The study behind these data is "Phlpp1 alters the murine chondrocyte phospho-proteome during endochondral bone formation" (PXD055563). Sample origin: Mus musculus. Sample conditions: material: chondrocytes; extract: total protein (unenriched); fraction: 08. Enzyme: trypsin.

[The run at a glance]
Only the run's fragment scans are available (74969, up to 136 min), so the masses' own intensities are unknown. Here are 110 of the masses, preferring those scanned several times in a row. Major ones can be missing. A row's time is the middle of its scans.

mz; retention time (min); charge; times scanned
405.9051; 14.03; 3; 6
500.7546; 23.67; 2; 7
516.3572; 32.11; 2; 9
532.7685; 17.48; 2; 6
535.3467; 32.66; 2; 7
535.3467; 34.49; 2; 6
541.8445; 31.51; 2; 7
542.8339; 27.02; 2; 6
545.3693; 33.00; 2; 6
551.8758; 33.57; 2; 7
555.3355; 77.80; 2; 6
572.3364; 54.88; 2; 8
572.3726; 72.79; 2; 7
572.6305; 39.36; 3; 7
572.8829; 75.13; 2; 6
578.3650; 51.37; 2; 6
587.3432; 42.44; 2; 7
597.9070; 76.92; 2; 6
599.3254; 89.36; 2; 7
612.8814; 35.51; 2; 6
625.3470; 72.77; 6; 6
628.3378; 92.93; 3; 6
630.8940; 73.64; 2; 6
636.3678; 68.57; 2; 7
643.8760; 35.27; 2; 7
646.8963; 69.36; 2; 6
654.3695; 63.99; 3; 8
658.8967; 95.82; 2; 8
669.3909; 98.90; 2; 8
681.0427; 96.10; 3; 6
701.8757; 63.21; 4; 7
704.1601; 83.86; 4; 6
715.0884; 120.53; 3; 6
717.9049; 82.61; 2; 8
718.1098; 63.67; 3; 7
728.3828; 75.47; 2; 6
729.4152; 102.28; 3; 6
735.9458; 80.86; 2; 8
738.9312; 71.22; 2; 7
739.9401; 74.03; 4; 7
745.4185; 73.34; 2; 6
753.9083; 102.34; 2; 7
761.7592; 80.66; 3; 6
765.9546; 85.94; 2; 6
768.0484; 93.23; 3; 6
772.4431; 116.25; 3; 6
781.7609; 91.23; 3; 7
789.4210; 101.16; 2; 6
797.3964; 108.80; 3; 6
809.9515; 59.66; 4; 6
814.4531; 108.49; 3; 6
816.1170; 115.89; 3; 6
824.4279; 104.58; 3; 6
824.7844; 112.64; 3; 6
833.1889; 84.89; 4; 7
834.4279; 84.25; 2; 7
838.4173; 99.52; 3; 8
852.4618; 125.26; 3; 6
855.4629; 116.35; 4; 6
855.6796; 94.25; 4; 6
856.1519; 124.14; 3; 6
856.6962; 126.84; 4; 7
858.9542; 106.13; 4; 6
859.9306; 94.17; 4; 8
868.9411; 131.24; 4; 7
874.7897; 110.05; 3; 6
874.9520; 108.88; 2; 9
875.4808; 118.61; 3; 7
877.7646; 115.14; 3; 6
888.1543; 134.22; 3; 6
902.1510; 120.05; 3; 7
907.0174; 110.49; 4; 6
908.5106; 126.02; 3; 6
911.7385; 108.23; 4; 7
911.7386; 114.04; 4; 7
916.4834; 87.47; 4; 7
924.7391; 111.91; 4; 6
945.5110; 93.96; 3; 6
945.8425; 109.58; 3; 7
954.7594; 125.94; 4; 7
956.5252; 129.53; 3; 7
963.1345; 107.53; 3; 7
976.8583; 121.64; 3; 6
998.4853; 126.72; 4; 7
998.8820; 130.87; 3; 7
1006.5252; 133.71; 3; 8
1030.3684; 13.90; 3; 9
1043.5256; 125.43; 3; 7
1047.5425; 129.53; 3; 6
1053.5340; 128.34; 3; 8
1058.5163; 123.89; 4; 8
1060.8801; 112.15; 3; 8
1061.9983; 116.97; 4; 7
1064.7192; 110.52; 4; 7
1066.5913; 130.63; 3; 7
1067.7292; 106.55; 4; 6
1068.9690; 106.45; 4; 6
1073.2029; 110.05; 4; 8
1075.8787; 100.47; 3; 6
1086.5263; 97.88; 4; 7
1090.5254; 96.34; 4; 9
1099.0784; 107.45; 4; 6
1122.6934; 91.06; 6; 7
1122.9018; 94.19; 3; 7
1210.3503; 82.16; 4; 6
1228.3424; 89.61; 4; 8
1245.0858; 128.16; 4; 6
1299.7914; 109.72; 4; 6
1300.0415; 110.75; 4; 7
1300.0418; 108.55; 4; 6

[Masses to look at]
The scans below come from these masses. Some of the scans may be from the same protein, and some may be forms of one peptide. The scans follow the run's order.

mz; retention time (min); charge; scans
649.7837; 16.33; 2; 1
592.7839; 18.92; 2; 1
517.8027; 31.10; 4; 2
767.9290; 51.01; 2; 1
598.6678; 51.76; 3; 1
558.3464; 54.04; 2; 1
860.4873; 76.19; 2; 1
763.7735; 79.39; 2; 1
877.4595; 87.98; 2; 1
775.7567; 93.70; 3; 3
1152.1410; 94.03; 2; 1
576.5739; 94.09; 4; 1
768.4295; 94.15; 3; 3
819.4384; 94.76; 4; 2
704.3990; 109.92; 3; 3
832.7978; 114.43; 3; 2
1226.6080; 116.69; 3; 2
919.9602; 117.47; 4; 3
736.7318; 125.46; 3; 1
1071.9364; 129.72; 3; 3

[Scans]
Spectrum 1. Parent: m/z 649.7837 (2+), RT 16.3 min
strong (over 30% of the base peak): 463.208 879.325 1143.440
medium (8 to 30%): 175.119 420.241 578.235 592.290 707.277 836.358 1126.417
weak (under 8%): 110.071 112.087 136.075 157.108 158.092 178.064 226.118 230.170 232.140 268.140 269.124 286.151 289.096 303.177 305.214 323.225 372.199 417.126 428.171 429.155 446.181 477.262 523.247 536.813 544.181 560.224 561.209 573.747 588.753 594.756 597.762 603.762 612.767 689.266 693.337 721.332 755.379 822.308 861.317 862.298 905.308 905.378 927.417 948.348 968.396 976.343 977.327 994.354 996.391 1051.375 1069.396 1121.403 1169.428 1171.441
Best candidate: [TMTpro]-N[Deamidated]GDEDC[Carbamidomethyl]QR 0.99
Source protein: La-related protein 1 (Larp1, Q6ZQ58)
Assignments:
879.33,y7
463.21,y3
707.28,y5
175.12,y1
420.24,b1
836.36,b5
578.24,y4
592.29,b3
446.18,y3-NH3
286.15,y2-NH3
303.18,y2
721.33,b4
862.30,y7-NH3
158.09,y1-NH3
305.21,tag ion
289.10,int. C[Carbamidomethyl]Q
112.09,Imm-R-NH3
996.39,b6
561.21,y4-NH3
693.34,a4
968.40,a6
560.22,y4-H2O
417.13,int. GDED
157.11,y1-H2O
689.27,y5-H2O
861.32,y7-H2O
822.31,y6
477.26,b2

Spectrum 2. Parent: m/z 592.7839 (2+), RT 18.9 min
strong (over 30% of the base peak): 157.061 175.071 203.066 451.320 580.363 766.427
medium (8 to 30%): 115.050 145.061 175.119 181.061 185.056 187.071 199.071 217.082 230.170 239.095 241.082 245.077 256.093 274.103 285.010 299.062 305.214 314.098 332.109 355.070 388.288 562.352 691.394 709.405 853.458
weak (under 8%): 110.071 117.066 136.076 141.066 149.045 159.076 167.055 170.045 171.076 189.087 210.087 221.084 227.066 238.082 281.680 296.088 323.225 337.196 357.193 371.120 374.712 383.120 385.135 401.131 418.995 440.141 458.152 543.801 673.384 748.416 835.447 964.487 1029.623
Best candidate: SDESGEEK[TMTpro] 0.99
Source protein: La-related protein 1 (Larp1, Q6ZQ58)
Assignments:
451.32,y1
580.36,y2
203.07,b2
766.43,y4
175.07,a2
332.11,b3
853.46,y5
562.35,y2-H2O
709.41,y3
187.07,int. GE
245.08,int. DE
199.07,int. ES-H2O
305.21,tag ion
217.08,int. ES
314.10,b3-H2O
274.10,int. ESG
145.06,int. SG
185.06,b2-H2O
691.39,y3-H2O
256.09,int. ESG-H2O
189.09,int. ES-CO
748.42,y4-H2O
159.08,int. GE-CO
835.45,y5-H2O
458.15,b5-H2O
227.07,int. DE-H2O
374.71,y4-H2O++
401.13,b4-H2O
117.07,int. SG-CO
964.49,y6-H2O

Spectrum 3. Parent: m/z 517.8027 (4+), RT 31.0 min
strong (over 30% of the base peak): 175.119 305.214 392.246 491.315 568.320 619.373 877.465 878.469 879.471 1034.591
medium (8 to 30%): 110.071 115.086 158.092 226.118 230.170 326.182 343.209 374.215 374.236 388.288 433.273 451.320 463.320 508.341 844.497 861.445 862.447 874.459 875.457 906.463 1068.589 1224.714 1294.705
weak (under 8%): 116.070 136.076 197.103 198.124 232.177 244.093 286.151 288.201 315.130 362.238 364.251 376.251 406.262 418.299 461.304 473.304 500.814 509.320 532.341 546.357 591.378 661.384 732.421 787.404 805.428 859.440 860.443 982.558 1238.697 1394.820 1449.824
Best candidate: [TMTpro]-SVQPQSHK[TMTpro]PQPAR 0.99
Source protein: La-related protein 1 (Larp1, Q6ZQ58)
Assignments:
392.25,b1
175.12,y1
568.32,y5
491.32,b2
305.21,tag ion
619.37,b3
110.07,Imm-H
326.18,y3-NH3
463.32,a2
158.09,y1-NH3
343.21,y3
1224.71,y8
473.30,b2-H2O
364.25,a1
1449.82,y10
500.81,y6++
591.38,a3

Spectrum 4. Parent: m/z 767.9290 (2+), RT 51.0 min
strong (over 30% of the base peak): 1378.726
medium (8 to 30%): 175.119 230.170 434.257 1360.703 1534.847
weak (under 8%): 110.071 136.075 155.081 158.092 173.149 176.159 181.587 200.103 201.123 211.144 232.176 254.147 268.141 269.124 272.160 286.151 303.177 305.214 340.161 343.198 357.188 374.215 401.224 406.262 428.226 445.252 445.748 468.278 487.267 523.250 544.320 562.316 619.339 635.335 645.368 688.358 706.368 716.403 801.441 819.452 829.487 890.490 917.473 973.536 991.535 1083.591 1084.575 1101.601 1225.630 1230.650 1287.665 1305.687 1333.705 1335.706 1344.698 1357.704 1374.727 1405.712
Best candidate: [TMTpro]-EQGSLATVAAQR 0.99
Source protein: Huntingtin-interacting protein 1 (Hip1, Q8VD75)
Assignments:
175.12,y1
1534.85,p
434.26,b1
973.54,y10
706.37,b4
1101.60,y11
890.49,b6
305.21,tag ion
286.15,y2-NH3
445.25,y4
991.54,b7
716.40,y7
819.45,b5
406.26,a1
544.32,y5
688.36,b4-H2O
303.18,y2
1084.58,y11-NH3
374.22,y3
645.37,y6
357.19,y3-NH3
272.16,int. SLA
829.49,y8
343.20,int. ATVA
428.23,y4-NH3
158.09,y1-NH3
801.44,b5-H2O
1083.59,y11-H2O
619.34,b3
562.32,b2

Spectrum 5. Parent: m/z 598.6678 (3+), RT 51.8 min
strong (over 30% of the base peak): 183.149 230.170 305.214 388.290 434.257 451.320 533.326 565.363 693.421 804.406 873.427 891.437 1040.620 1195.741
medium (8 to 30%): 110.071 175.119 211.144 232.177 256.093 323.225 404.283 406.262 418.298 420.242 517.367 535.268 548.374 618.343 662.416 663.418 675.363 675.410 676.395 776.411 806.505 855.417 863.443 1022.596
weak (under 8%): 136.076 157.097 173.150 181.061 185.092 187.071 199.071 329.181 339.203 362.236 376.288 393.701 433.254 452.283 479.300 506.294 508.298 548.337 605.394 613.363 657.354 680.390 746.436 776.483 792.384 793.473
Best candidate: [TMTpro]-EPSGESPIQNK[TMTpro] 0.99
Source protein: Erlin-1 (Erlin1, Q91X78)
Assignments:
434.26,b1
451.32,y1
305.21,tag ion
565.36,y2
873.43,b6-H2O
183.15,int. PI-CO
804.41,b5
891.44,b6
693.42,y3
676.40,y3-NH3
618.34,b3
675.36,b4
675.41,y3-H2O
406.26,a1
211.14,int. PI
863.44,a6
776.41,a5
806.51,y4
548.34,y2-NH3
339.20,int. PIQ
452.28,y5++
185.09,int. PS
187.07,int. GE
157.10,int. PS-CO
657.35,b4-H2O

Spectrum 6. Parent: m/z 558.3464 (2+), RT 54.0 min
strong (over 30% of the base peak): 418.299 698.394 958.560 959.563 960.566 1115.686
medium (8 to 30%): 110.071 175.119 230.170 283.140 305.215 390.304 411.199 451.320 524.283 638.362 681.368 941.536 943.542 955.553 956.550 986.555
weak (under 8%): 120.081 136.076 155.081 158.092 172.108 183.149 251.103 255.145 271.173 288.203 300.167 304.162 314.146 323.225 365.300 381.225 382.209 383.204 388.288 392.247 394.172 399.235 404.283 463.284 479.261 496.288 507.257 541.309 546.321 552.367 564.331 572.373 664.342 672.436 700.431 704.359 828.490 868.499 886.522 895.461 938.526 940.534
Best candidate: [TMTpro]-LPGQQLR 0.95
Source protein: Sorting nexin-17 (Snx17, Q8BVL3)
Assignments:
418.30,b1
698.39,y6
1115.69,p
175.12,y1
681.37,y6-NH3
411.20,int. PGQQ
305.22,tag ion
283.14,int. PGQ
390.30,a1
524.28,int. PGQQL
700.43,b4
158.09,y1-NH3
288.20,y2
572.37,b3
828.49,b5
399.24,y3-NH3
314.15,int. GQQ
672.44,a4

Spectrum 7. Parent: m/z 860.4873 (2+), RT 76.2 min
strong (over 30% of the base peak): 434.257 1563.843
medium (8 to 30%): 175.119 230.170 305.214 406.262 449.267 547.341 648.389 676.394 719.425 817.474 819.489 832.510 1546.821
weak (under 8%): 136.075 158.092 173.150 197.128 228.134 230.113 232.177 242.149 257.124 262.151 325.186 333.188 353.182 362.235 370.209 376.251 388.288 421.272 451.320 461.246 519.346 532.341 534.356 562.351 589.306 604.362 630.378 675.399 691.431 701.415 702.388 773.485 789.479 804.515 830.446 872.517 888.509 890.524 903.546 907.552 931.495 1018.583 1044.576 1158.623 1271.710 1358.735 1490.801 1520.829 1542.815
Best candidate: [TMTpro]-GSLNLTQLQQASR 0.99
Source protein: Huntingtin-interacting protein 1 (Hip1, Q8VD75)
Assignments:
676.39,b4
305.21,tag ion
175.12,y1
449.27,b2
562.35,b3
890.52,b6
789.48,b5
534.36,a3
931.50,y8
1158.62,y10
158.09,y1-NH3
702.39,y6
1044.58,y9
830.45,y7
461.25,y4
1358.74,y12
589.31,y5
1271.71,y11
333.19,y3
362.24,b1
421.27,a2
262.15,y2
370.21,int. QLQ
1018.58,b7
872.52,b6-H2O

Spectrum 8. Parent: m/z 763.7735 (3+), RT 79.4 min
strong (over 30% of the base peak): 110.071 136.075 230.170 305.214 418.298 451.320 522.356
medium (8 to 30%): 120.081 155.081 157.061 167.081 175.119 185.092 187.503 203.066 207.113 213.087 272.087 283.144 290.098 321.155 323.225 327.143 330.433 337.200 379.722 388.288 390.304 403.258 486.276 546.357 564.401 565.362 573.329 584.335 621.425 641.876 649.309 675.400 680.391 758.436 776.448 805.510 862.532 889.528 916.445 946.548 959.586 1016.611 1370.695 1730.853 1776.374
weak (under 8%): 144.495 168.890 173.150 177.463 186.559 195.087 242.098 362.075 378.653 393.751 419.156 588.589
Best candidate: [TMTpro]-LQETLGQAGAGPGPSVAK[TMTpro] 0.99
Source protein: Tyrosine-protein phosphatase non-receptor type 23 (Ptpn23, Q6PB44)
Assignments:
451.32,y1
305.21,tag ion
522.36,y2
418.30,b1
776.45,b4
675.40,b3
621.43,y3
758.44,b4-H2O
546.36,b2
390.30,a1
946.55,b6
862.53,y6
805.51,y5
889.53,b5
155.08,int. GP
403.26,y5++
185.09,int. PS
167.08,int. PS-H2O
959.59,y7
1016.61,y8

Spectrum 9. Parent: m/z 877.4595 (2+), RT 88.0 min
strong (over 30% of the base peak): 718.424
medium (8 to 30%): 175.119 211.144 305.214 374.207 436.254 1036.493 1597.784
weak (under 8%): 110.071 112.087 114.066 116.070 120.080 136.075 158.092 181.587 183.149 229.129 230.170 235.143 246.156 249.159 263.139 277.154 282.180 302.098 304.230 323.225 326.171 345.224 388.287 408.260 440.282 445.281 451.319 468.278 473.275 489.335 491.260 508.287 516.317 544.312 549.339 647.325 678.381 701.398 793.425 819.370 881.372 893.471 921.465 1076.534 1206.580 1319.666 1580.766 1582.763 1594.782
Best candidate: [TMTpro]-MLEGGEDPLYVAR 0.99
Source protein: ATPase WRNIP1 (Wrnip1, Q91XU0)
Assignments:
718.42,y6
374.21,int. PLY
175.12,y1
1036.49,b7
211.14,int. PL
436.25,b1
305.21,tag ion
183.15,int. PL-CO
408.26,a1
136.08,Imm-Y
701.40,y6-NH3
678.38,b3
549.34,b2
1076.53,y10
473.28,int. PLYV
229.13,y2-NH3
246.16,y2
158.09,y1-NH3
263.14,int. YV
491.26,y4-NH3
345.22,y3
235.14,int. YV-CO
921.47,b6
508.29,y4
277.15,int. LY
544.31,int. PLYVA
249.16,int. LY-CO
112.09,Imm-R-NH3
326.17,int. DPL
893.47,a6
302.10,int. GED

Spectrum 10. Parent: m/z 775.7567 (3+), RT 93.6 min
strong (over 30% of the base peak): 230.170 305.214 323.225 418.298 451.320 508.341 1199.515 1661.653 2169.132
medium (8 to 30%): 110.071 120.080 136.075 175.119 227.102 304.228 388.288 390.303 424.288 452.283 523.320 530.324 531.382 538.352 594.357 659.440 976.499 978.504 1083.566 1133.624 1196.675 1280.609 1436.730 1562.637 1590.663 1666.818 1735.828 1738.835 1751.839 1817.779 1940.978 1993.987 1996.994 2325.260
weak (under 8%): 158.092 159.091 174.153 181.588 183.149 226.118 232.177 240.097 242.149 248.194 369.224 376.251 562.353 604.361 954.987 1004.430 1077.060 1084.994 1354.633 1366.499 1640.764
Best candidate: [TMTpro]-LLQTESSEFQGLQSK[TMTpro] with a sodium ion in place of a proton (+21.982 Da); the site is not settled 0.40; alternatively another sequence or form 0.60
Source protein: Inhibitor of nuclear factor kappa-B kinase-interacting protein (Ikbip, Q9DBZ1), if the peptide is right
Assignments:
305.21,tag ion
418.30,b1
451.32,y1
390.30,a1
120.08,Imm-F
2325.26,p
531.38,b2
1666.82,y12
538.35,y2
1436.73,y10
659.44,b3

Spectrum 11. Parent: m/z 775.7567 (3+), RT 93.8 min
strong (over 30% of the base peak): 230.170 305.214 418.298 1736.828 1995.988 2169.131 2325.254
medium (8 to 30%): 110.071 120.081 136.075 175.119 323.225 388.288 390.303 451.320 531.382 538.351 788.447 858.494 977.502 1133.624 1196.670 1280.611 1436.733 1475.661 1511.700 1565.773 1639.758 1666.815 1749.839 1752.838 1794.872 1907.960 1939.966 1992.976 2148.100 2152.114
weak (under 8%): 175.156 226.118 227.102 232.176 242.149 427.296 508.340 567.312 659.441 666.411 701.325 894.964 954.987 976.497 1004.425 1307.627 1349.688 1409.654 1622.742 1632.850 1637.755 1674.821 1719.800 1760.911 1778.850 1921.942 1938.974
Best candidate: no peptide assigned

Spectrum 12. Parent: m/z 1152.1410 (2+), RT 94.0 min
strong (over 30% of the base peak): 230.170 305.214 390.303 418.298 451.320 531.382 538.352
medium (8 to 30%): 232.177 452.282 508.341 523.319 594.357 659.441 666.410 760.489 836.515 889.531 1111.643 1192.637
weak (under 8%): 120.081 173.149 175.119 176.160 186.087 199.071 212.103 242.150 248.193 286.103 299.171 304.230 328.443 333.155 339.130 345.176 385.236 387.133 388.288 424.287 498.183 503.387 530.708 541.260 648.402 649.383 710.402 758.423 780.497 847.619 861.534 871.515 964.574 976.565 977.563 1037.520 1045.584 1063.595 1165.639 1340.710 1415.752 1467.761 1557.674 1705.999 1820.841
Best candidate: [TMTpro]-LLQTESSEFQGLQSK[TMTpro] 0.99
Source protein: Inhibitor of nuclear factor kappa-B kinase-interacting protein (Ikbip, Q9DBZ1)
Assignments:
418.30,b1
305.21,tag ion
531.38,b2
390.30,a1
538.35,y2
451.32,y1
659.44,b3
889.53,b5
836.52,y5
666.41,y3
1192.64,b8
760.49,b4
1111.64,y7
120.08,Imm-F
648.40,y3-H2O
976.57,b6
861.53,a5
242.15,int. LQ
1045.58,b7-H2O
503.39,a2
649.38,y3-NH3
964.57,y6
1063.60,b7
1467.76,b10
186.09,int. QG
871.52,b5-H2O
333.16,int. FQG
299.17,int. QGL

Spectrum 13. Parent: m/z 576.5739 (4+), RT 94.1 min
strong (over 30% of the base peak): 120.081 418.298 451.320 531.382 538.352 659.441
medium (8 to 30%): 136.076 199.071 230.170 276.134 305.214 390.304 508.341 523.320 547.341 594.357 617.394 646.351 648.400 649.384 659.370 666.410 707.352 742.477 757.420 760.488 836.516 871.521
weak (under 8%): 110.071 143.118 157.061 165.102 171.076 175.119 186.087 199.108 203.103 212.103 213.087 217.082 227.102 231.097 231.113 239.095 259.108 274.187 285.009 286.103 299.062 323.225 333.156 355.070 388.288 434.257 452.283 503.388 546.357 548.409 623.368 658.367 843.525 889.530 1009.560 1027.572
The same neutral mass as scan 12, in a different charge state and at about the same time. The peaks in common include that scan's b2, b3, b4, b5, y1, y2, y3 and y5.
Best candidate: [TMTpro]-LLQTESSEFQGLQSK[TMTpro] 0.99
Source protein: Inhibitor of nuclear factor kappa-B kinase-interacting protein (Ikbip, Q9DBZ1)
Assignments:
418.30,b1
531.38,b2
120.08,Imm-F
451.32,y1
538.35,y2
659.44,b3
305.21,tag ion
390.30,a1
742.48,b4-H2O
649.38,y3-NH3
666.41,y3
648.40,y3-H2O
760.49,b4
276.13,int. FQ
836.52,y5
199.07,int. ES-H2O
871.52,b5-H2O
217.08,int. ES
333.16,int. FQG
503.39,a2
889.53,b5
231.10,int. TE
213.09,int. TE-H2O
203.10,int. TE-CO
186.09,int. QG

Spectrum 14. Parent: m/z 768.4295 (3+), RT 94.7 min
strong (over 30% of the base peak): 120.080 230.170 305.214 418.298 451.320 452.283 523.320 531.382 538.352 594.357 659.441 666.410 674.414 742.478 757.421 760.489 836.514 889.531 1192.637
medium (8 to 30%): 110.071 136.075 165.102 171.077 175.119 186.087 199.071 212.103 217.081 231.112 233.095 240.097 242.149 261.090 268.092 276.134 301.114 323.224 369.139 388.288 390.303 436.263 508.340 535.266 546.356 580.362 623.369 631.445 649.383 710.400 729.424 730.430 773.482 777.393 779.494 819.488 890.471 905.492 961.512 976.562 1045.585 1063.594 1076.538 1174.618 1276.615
The same neutral mass as scan 13, at another charge. Recurring here: that scan's b2, b3, b4, b5, y1, y2, y3 and y5.
Best candidate: [TMTpro]-LLQTESSEFQGLQSK[TMTpro] 0.99
Source protein: Inhibitor of nuclear factor kappa-B kinase-interacting protein (Ikbip, Q9DBZ1)
Assignments:
451.32,y1
418.30,b1
659.44,b3
120.08,Imm-F
538.35,y2
531.38,b2
760.49,b4
305.21,tag ion
666.41,y3
889.53,b5
742.48,b4-H2O
836.51,y5
1192.64,b8
976.56,b6
649.38,y3-NH3
276.13,int. FQ
1063.59,b7
199.07,int. ES-H2O
186.09,int. QG
779.49,y4
390.30,a1
1045.59,b7-H2O
217.08,int. ES
242.15,int. LQ
1174.62,b8-H2O
819.49,y5-NH3
631.45,a3

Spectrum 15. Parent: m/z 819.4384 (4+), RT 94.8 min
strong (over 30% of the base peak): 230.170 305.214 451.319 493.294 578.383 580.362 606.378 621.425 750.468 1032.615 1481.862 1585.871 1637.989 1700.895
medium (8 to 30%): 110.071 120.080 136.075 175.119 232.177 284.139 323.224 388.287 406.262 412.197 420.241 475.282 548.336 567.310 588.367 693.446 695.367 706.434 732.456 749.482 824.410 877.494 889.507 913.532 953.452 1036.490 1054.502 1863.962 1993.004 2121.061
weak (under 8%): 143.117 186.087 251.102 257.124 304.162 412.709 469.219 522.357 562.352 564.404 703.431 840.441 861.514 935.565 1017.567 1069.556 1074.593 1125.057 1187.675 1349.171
Best candidate: [TMTpro]-DFQEETVK[TMTpro]DYEAGQLYGLEK[TMTpro] 0.99
Source protein: La-related protein 1 (Larp1, Q6ZQ58)
Assignments:
451.32,y1
580.36,y2
750.47,y4
1700.90,b9
305.21,tag ion
1585.87,b8
136.08,Imm-Y
824.41,b4
913.53,y5
1036.49,b6-H2O
695.37,b3
420.24,b1
567.31,b2
1993.00,b11
2121.06,b13
953.45,b5
548.34,int. K[TMTpro]D
693.45,y3
732.46,y4-H2O
1863.96,b10
120.08,Imm-F
1054.50,b6
186.09,int. GQ
840.44,int. K[TMTpro]DYE
562.35,y2-H2O
1125.06,b14++
257.12,int. AGQ
Likely co-fragmented peptide: [TMTpro]-TSLPWQGLK[TMTpro], 2+, precursor 819.50. Ions: b2 493.29, y2 564.40, b3 606.38, y3 621.43, b4 703.43, y4 749.48, b5 889.51, y5 935.57, b6 1017.57, y6 1032.62, b7 1074.59, b8 1187.68

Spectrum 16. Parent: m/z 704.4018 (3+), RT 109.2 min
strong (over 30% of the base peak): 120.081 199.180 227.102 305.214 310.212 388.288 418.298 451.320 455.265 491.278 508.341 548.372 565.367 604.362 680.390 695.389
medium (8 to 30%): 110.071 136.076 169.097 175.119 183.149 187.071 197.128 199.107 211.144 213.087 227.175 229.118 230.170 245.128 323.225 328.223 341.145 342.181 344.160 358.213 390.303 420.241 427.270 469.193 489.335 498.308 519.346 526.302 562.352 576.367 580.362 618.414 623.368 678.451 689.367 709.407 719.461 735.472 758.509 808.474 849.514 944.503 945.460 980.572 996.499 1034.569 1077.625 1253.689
Best candidate: [TMTpro]-IFIGNLDPEIDEK[TMTpro] 0.99
Source protein: Splicing factor 3B subunit 4 (Sf3b4, Q8QZY9)
Assignments:
451.32,y1
418.30,b1
565.37,b2
305.21,tag ion
120.08,Imm-F
695.39,y3
849.51,b5
580.36,y2
678.45,b3
808.47,y4
1077.63,b7
390.30,a1
735.47,b4
562.35,y2-H2O
1034.57,y6

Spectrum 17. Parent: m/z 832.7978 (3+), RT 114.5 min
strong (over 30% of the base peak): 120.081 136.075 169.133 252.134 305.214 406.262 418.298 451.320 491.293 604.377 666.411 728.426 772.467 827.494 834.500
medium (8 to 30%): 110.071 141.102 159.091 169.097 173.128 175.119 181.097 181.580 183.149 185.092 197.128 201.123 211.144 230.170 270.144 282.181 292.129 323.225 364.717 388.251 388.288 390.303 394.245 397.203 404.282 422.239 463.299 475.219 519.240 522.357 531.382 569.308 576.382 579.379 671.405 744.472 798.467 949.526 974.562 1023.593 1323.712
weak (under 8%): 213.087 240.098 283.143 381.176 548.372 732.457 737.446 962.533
Best candidate: [TMTpro]-WLPAPATFPVYDPASGAK[TMTpro] 0.99
Source protein: Succinate-semialdehyde dehydrogenase, mitochondrial (Aldh5a1, Q8BWF0)
Assignments:
772.47,b4
604.38,b2
120.08,Imm-F
451.32,y1
491.29,b1
834.50,y6
136.08,Imm-Y
252.13,int. PAT-H2O
666.41,y4
169.13,int. PV-CO
305.21,tag ion
197.13,int. PV
159.09,Imm-W
579.38,y3
169.10,int. PA
1023.59,b7-H2O
183.15,int. LP-CO
475.22,int. PVYD
744.47,a4
141.10,int. PA-CO
270.14,int. PAT
463.30,a1
522.36,y2
185.09,int. DP-CO
282.18,int. LPA
576.38,a2
949.53,y7
211.14,int. LP
737.45,y5
213.09,int. DP

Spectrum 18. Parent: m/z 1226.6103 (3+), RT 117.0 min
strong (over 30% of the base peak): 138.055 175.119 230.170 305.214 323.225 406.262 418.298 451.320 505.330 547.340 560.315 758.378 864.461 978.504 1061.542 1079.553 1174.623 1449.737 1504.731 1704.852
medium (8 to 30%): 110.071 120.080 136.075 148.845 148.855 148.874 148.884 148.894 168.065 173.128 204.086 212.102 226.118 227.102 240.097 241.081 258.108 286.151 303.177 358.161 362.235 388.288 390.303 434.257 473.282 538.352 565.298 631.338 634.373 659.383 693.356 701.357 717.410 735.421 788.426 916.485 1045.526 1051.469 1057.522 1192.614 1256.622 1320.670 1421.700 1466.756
Best candidate: [TMTpro]-LESTENTLQEATSSISLM[Oxidation]TQFEQEVSGLQR with an M+1 precursor 0.99
Source protein: Inhibitor of nuclear factor kappa-B kinase-interacting protein (Ikbip, Q9DBZ1)
Assignments:
1079.55,b7
1061.54,b7-H2O
864.46,b5
560.32,y5
418.30,b1
1174.62,b8-H2O
175.12,y1
547.34,b2
1449.74,b10
305.21,tag ion
978.50,b6
1704.85,y15-CH4SO
1504.73,y13-CH4SO
1421.70,y12
916.49,y8
659.38,y6
473.28,y4
735.42,b4
1045.53,y9
390.30,a1
240.10,int. QE-H2O
788.43,y7
120.08,Imm-F
303.18,y2
258.11,int. QE
634.37,b3
286.15,y2-NH3
717.41,b4-H2O

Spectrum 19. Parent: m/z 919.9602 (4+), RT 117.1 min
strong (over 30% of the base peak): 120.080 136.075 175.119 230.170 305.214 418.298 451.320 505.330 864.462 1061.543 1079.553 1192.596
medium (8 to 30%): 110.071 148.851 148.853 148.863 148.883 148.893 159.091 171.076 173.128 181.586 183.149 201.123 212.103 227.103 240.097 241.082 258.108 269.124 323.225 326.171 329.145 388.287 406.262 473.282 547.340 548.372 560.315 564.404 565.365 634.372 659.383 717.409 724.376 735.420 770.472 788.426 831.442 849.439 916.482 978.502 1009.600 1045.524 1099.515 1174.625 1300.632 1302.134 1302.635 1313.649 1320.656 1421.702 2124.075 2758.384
Best candidate: [TMTpro]-LESTENTLQEATSSISLM[Oxidation]TQFEQEVSGLQR 0.99
Source protein: Inhibitor of nuclear factor kappa-B kinase-interacting protein (Ikbip, Q9DBZ1)
Assignments:
1079.55,b7
175.12,y1
1061.54,b7-H2O
120.08,Imm-F
305.21,tag ion
864.46,b5
1192.60,y10
418.30,b1
560.32,y5
547.34,b2
659.38,y6
978.50,b6
735.42,b4
473.28,y4
258.11,int. QE
788.43,y7
1302.64,y11-H2O
1045.52,y9
916.48,y8
634.37,b3
1421.70,y12
201.12,int. SI
1174.63,b8-H2O
240.10,int. QE-H2O
1320.66,y11
173.13,int. SI-CO
329.15,int. QEA
717.41,b4-H2O

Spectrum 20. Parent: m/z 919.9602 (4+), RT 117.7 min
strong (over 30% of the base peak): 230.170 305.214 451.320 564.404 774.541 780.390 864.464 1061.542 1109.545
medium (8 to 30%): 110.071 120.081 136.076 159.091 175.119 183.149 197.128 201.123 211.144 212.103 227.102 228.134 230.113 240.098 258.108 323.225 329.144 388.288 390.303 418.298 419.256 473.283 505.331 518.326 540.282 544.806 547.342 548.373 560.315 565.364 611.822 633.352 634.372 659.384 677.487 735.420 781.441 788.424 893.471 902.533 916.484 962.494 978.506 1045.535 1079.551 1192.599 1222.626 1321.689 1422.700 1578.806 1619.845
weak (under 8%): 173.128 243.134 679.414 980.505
The same precursor as scan 19. The peaks in common include scan 19's y1, y4, y5, y6, y7, y8, y9 and y10.
Best candidate: [TMTpro]-LESTENTLQEATSSISLM[Oxidation]TQFEQEVSGLQR 0.99
Source protein: Inhibitor of nuclear factor kappa-B kinase-interacting protein (Ikbip, Q9DBZ1)
Assignments:
1061.54,b7-H2O
864.46,b5
305.21,tag ion
560.32,y5
120.08,Imm-F
418.30,b1
175.12,y1
1192.60,y10
1045.54,y9
916.48,y8
978.51,b6
1079.55,b7
788.42,y7
547.34,b2
735.42,b4
634.37,b3
659.38,y6
390.30,a1
329.14,int. QEA
473.28,y4
Likely co-fragmented peptide: [TMTpro]-NVDM[Oxidation]LSELVQEYDEPILK[TMTpro], 3+, precursor 920.49. Ions: y1 451.32, b2 518.33, y2 564.40, b3 633.35, y3 677.49, y4 774.54, b4 780.39, b5 893.47, b6 980.51, b7 1109.55, b8 1222.63, b11 1578.81

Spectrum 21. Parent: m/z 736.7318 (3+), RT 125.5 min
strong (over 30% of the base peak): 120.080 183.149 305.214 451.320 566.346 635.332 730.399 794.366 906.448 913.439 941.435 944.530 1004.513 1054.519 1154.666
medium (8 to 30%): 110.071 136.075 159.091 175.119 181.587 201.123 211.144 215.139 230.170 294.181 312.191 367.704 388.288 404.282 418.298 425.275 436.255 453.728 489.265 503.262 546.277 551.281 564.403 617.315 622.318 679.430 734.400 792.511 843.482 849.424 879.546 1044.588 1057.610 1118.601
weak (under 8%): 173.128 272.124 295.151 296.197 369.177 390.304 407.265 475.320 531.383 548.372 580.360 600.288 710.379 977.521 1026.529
Best candidate: [TMTpro]-MDADGFLPITLIASFHR 0.99
Source protein: La-related protein 1 (Larp1, Q6ZQ58)
Assignments:
794.37,b5
1154.67,y10
941.44,b6
120.08,Imm-F
944.53,y8
913.44,a6
1054.52,b7
730.40,y6
305.21,tag ion
183.15,int. LP-CO
175.12,y1
617.32,y5
551.28,b2
211.14,int. LP
843.48,y7
294.18,int. PIT-H2O
312.19,int. PIT
1057.61,y9
110.07,Imm-H
622.32,b3
436.26,b1
425.28,int. LPIT
215.14,int. IT
546.28,y4
1026.53,a7
295.15,y2-NH3
600.29,y5-NH3

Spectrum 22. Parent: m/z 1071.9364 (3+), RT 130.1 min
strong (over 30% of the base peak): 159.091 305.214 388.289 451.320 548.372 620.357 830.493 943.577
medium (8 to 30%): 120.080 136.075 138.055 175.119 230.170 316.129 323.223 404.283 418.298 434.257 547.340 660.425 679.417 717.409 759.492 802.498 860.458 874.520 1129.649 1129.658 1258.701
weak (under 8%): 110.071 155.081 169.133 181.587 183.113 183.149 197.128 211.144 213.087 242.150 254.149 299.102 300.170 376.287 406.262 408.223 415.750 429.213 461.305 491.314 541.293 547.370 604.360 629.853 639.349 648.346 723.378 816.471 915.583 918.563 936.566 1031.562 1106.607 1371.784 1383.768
Best candidate: [TMTpro]-VSEPLLWELFLQAGPVVNTHMPK[TMTpro] 0.99
Source protein: Splicing factor 3B subunit 4 (Sf3b4, Q8QZY9)
Assignments:
943.58,b6
548.37,y2
830.49,b5
620.36,b3
451.32,y1
305.21,tag ion
159.09,Imm-W
404.28,b1
717.41,b4
1129.66,b7
1258.70,b8
679.42,y3
120.08,Imm-F
316.13,int. WE
802.50,a5
110.07,Imm-H
429.21,int. LWE
639.35,int. PLLWE
491.31,b2
376.29,a1
300.17,int. LW
169.13,int. PV-CO
1031.56,y6
254.15,int. GPV
915.58,a6
816.47,y4
1371.78,b9
197.13,int. PV
648.35,int. PVVNTH
1383.77,y10
183.15,int. PL-CO
211.14,int. PL
242.15,int. LQ
155.08,int. GP

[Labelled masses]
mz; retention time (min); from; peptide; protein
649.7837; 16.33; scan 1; [TMTpro]-N[Deamidated]GDEDC[Carbamidomethyl]QR; Larp1
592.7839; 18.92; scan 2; SDESGEEK[TMTpro]; Larp1
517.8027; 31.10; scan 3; [TMTpro]-SVQPQSHK[TMTpro]PQPAR; Larp1
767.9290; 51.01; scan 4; [TMTpro]-EQGSLATVAAQR; Hip1
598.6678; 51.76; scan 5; [TMTpro]-EPSGESPIQNK[TMTpro]; Erlin1
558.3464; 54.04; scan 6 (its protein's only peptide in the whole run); [TMTpro]-LPGQQLR; Snx17 (rests on one peptide)
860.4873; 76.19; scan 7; [TMTpro]-GSLNLTQLQQASR; Hip1
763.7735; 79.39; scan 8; [TMTpro]-LQETLGQAGAGPGPSVAK[TMTpro]; Ptpn23
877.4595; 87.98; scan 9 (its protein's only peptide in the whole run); [TMTpro]-MLEGGEDPLYVAR; Wrnip1 (rests on one peptide)
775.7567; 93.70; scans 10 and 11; [TMTpro]-LLQTESSEFQGLQSK[TMTpro], carrying a sodium ion in place of a proton (+21.982 Da) at an undetermined site (only a guess); Ikbip, if the peptide is right
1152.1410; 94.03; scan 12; [TMTpro]-LLQTESSEFQGLQSK[TMTpro]; Ikbip
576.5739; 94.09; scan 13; [TMTpro]-LLQTESSEFQGLQSK[TMTpro]; Ikbip
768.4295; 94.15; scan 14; [TMTpro]-LLQTESSEFQGLQSK[TMTpro]; Ikbip
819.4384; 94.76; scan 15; [TMTpro]-DFQEETVK[TMTpro]DYEAGQLYGLEK[TMTpro]; Larp1
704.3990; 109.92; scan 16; [TMTpro]-IFIGNLDPEIDEK[TMTpro]; Sf3b4
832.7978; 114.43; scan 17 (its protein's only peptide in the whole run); [TMTpro]-WLPAPATFPVYDPASGAK[TMTpro]; Aldh5a1 (rests on one peptide)
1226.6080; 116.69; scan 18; [TMTpro]-LESTENTLQEATSSISLM[Oxidation]TQFEQEVSGLQR with an M+1 precursor; Ikbip
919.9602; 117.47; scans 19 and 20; [TMTpro]-LESTENTLQEATSSISLM[Oxidation]TQFEQEVSGLQR; Ikbip
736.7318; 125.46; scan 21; [TMTpro]-MDADGFLPITLIASFHR; Larp1
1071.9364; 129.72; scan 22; [TMTpro]-VSEPLLWELFLQAGPVVNTHMPK[TMTpro]; Sf3b4

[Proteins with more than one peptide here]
- Scans 1, 2, 3, 15 and 21: 5 peptides of La-related protein 1 (Larp1, Q6ZQ58). These scans cover residues 159-171, 198-213, 405-421 and 950-969 of its 1072 residues.
- Scans 4 and 7: 2 peptides of Huntingtin-interacting protein 1 (Hip1, Q8VD75). These scans cover residues 568-579 and 920-932 of its 1029 residues.
- Scans 12, 13, 14, 18, 19 and 20: 2 peptides of Inhibitor of nuclear factor kappa-B kinase-interacting protein (Ikbip, Q9DBZ1). These scans cover residues 75-89 and 97-126 of its 373 residues. Scan 10 may belong here too.
- Scans 16 and 22: 2 peptides of Splicing factor 3B subunit 4 (Sf3b4, Q8QZY9). These scans cover residues 24-46 and 102-114 of its 424 residues.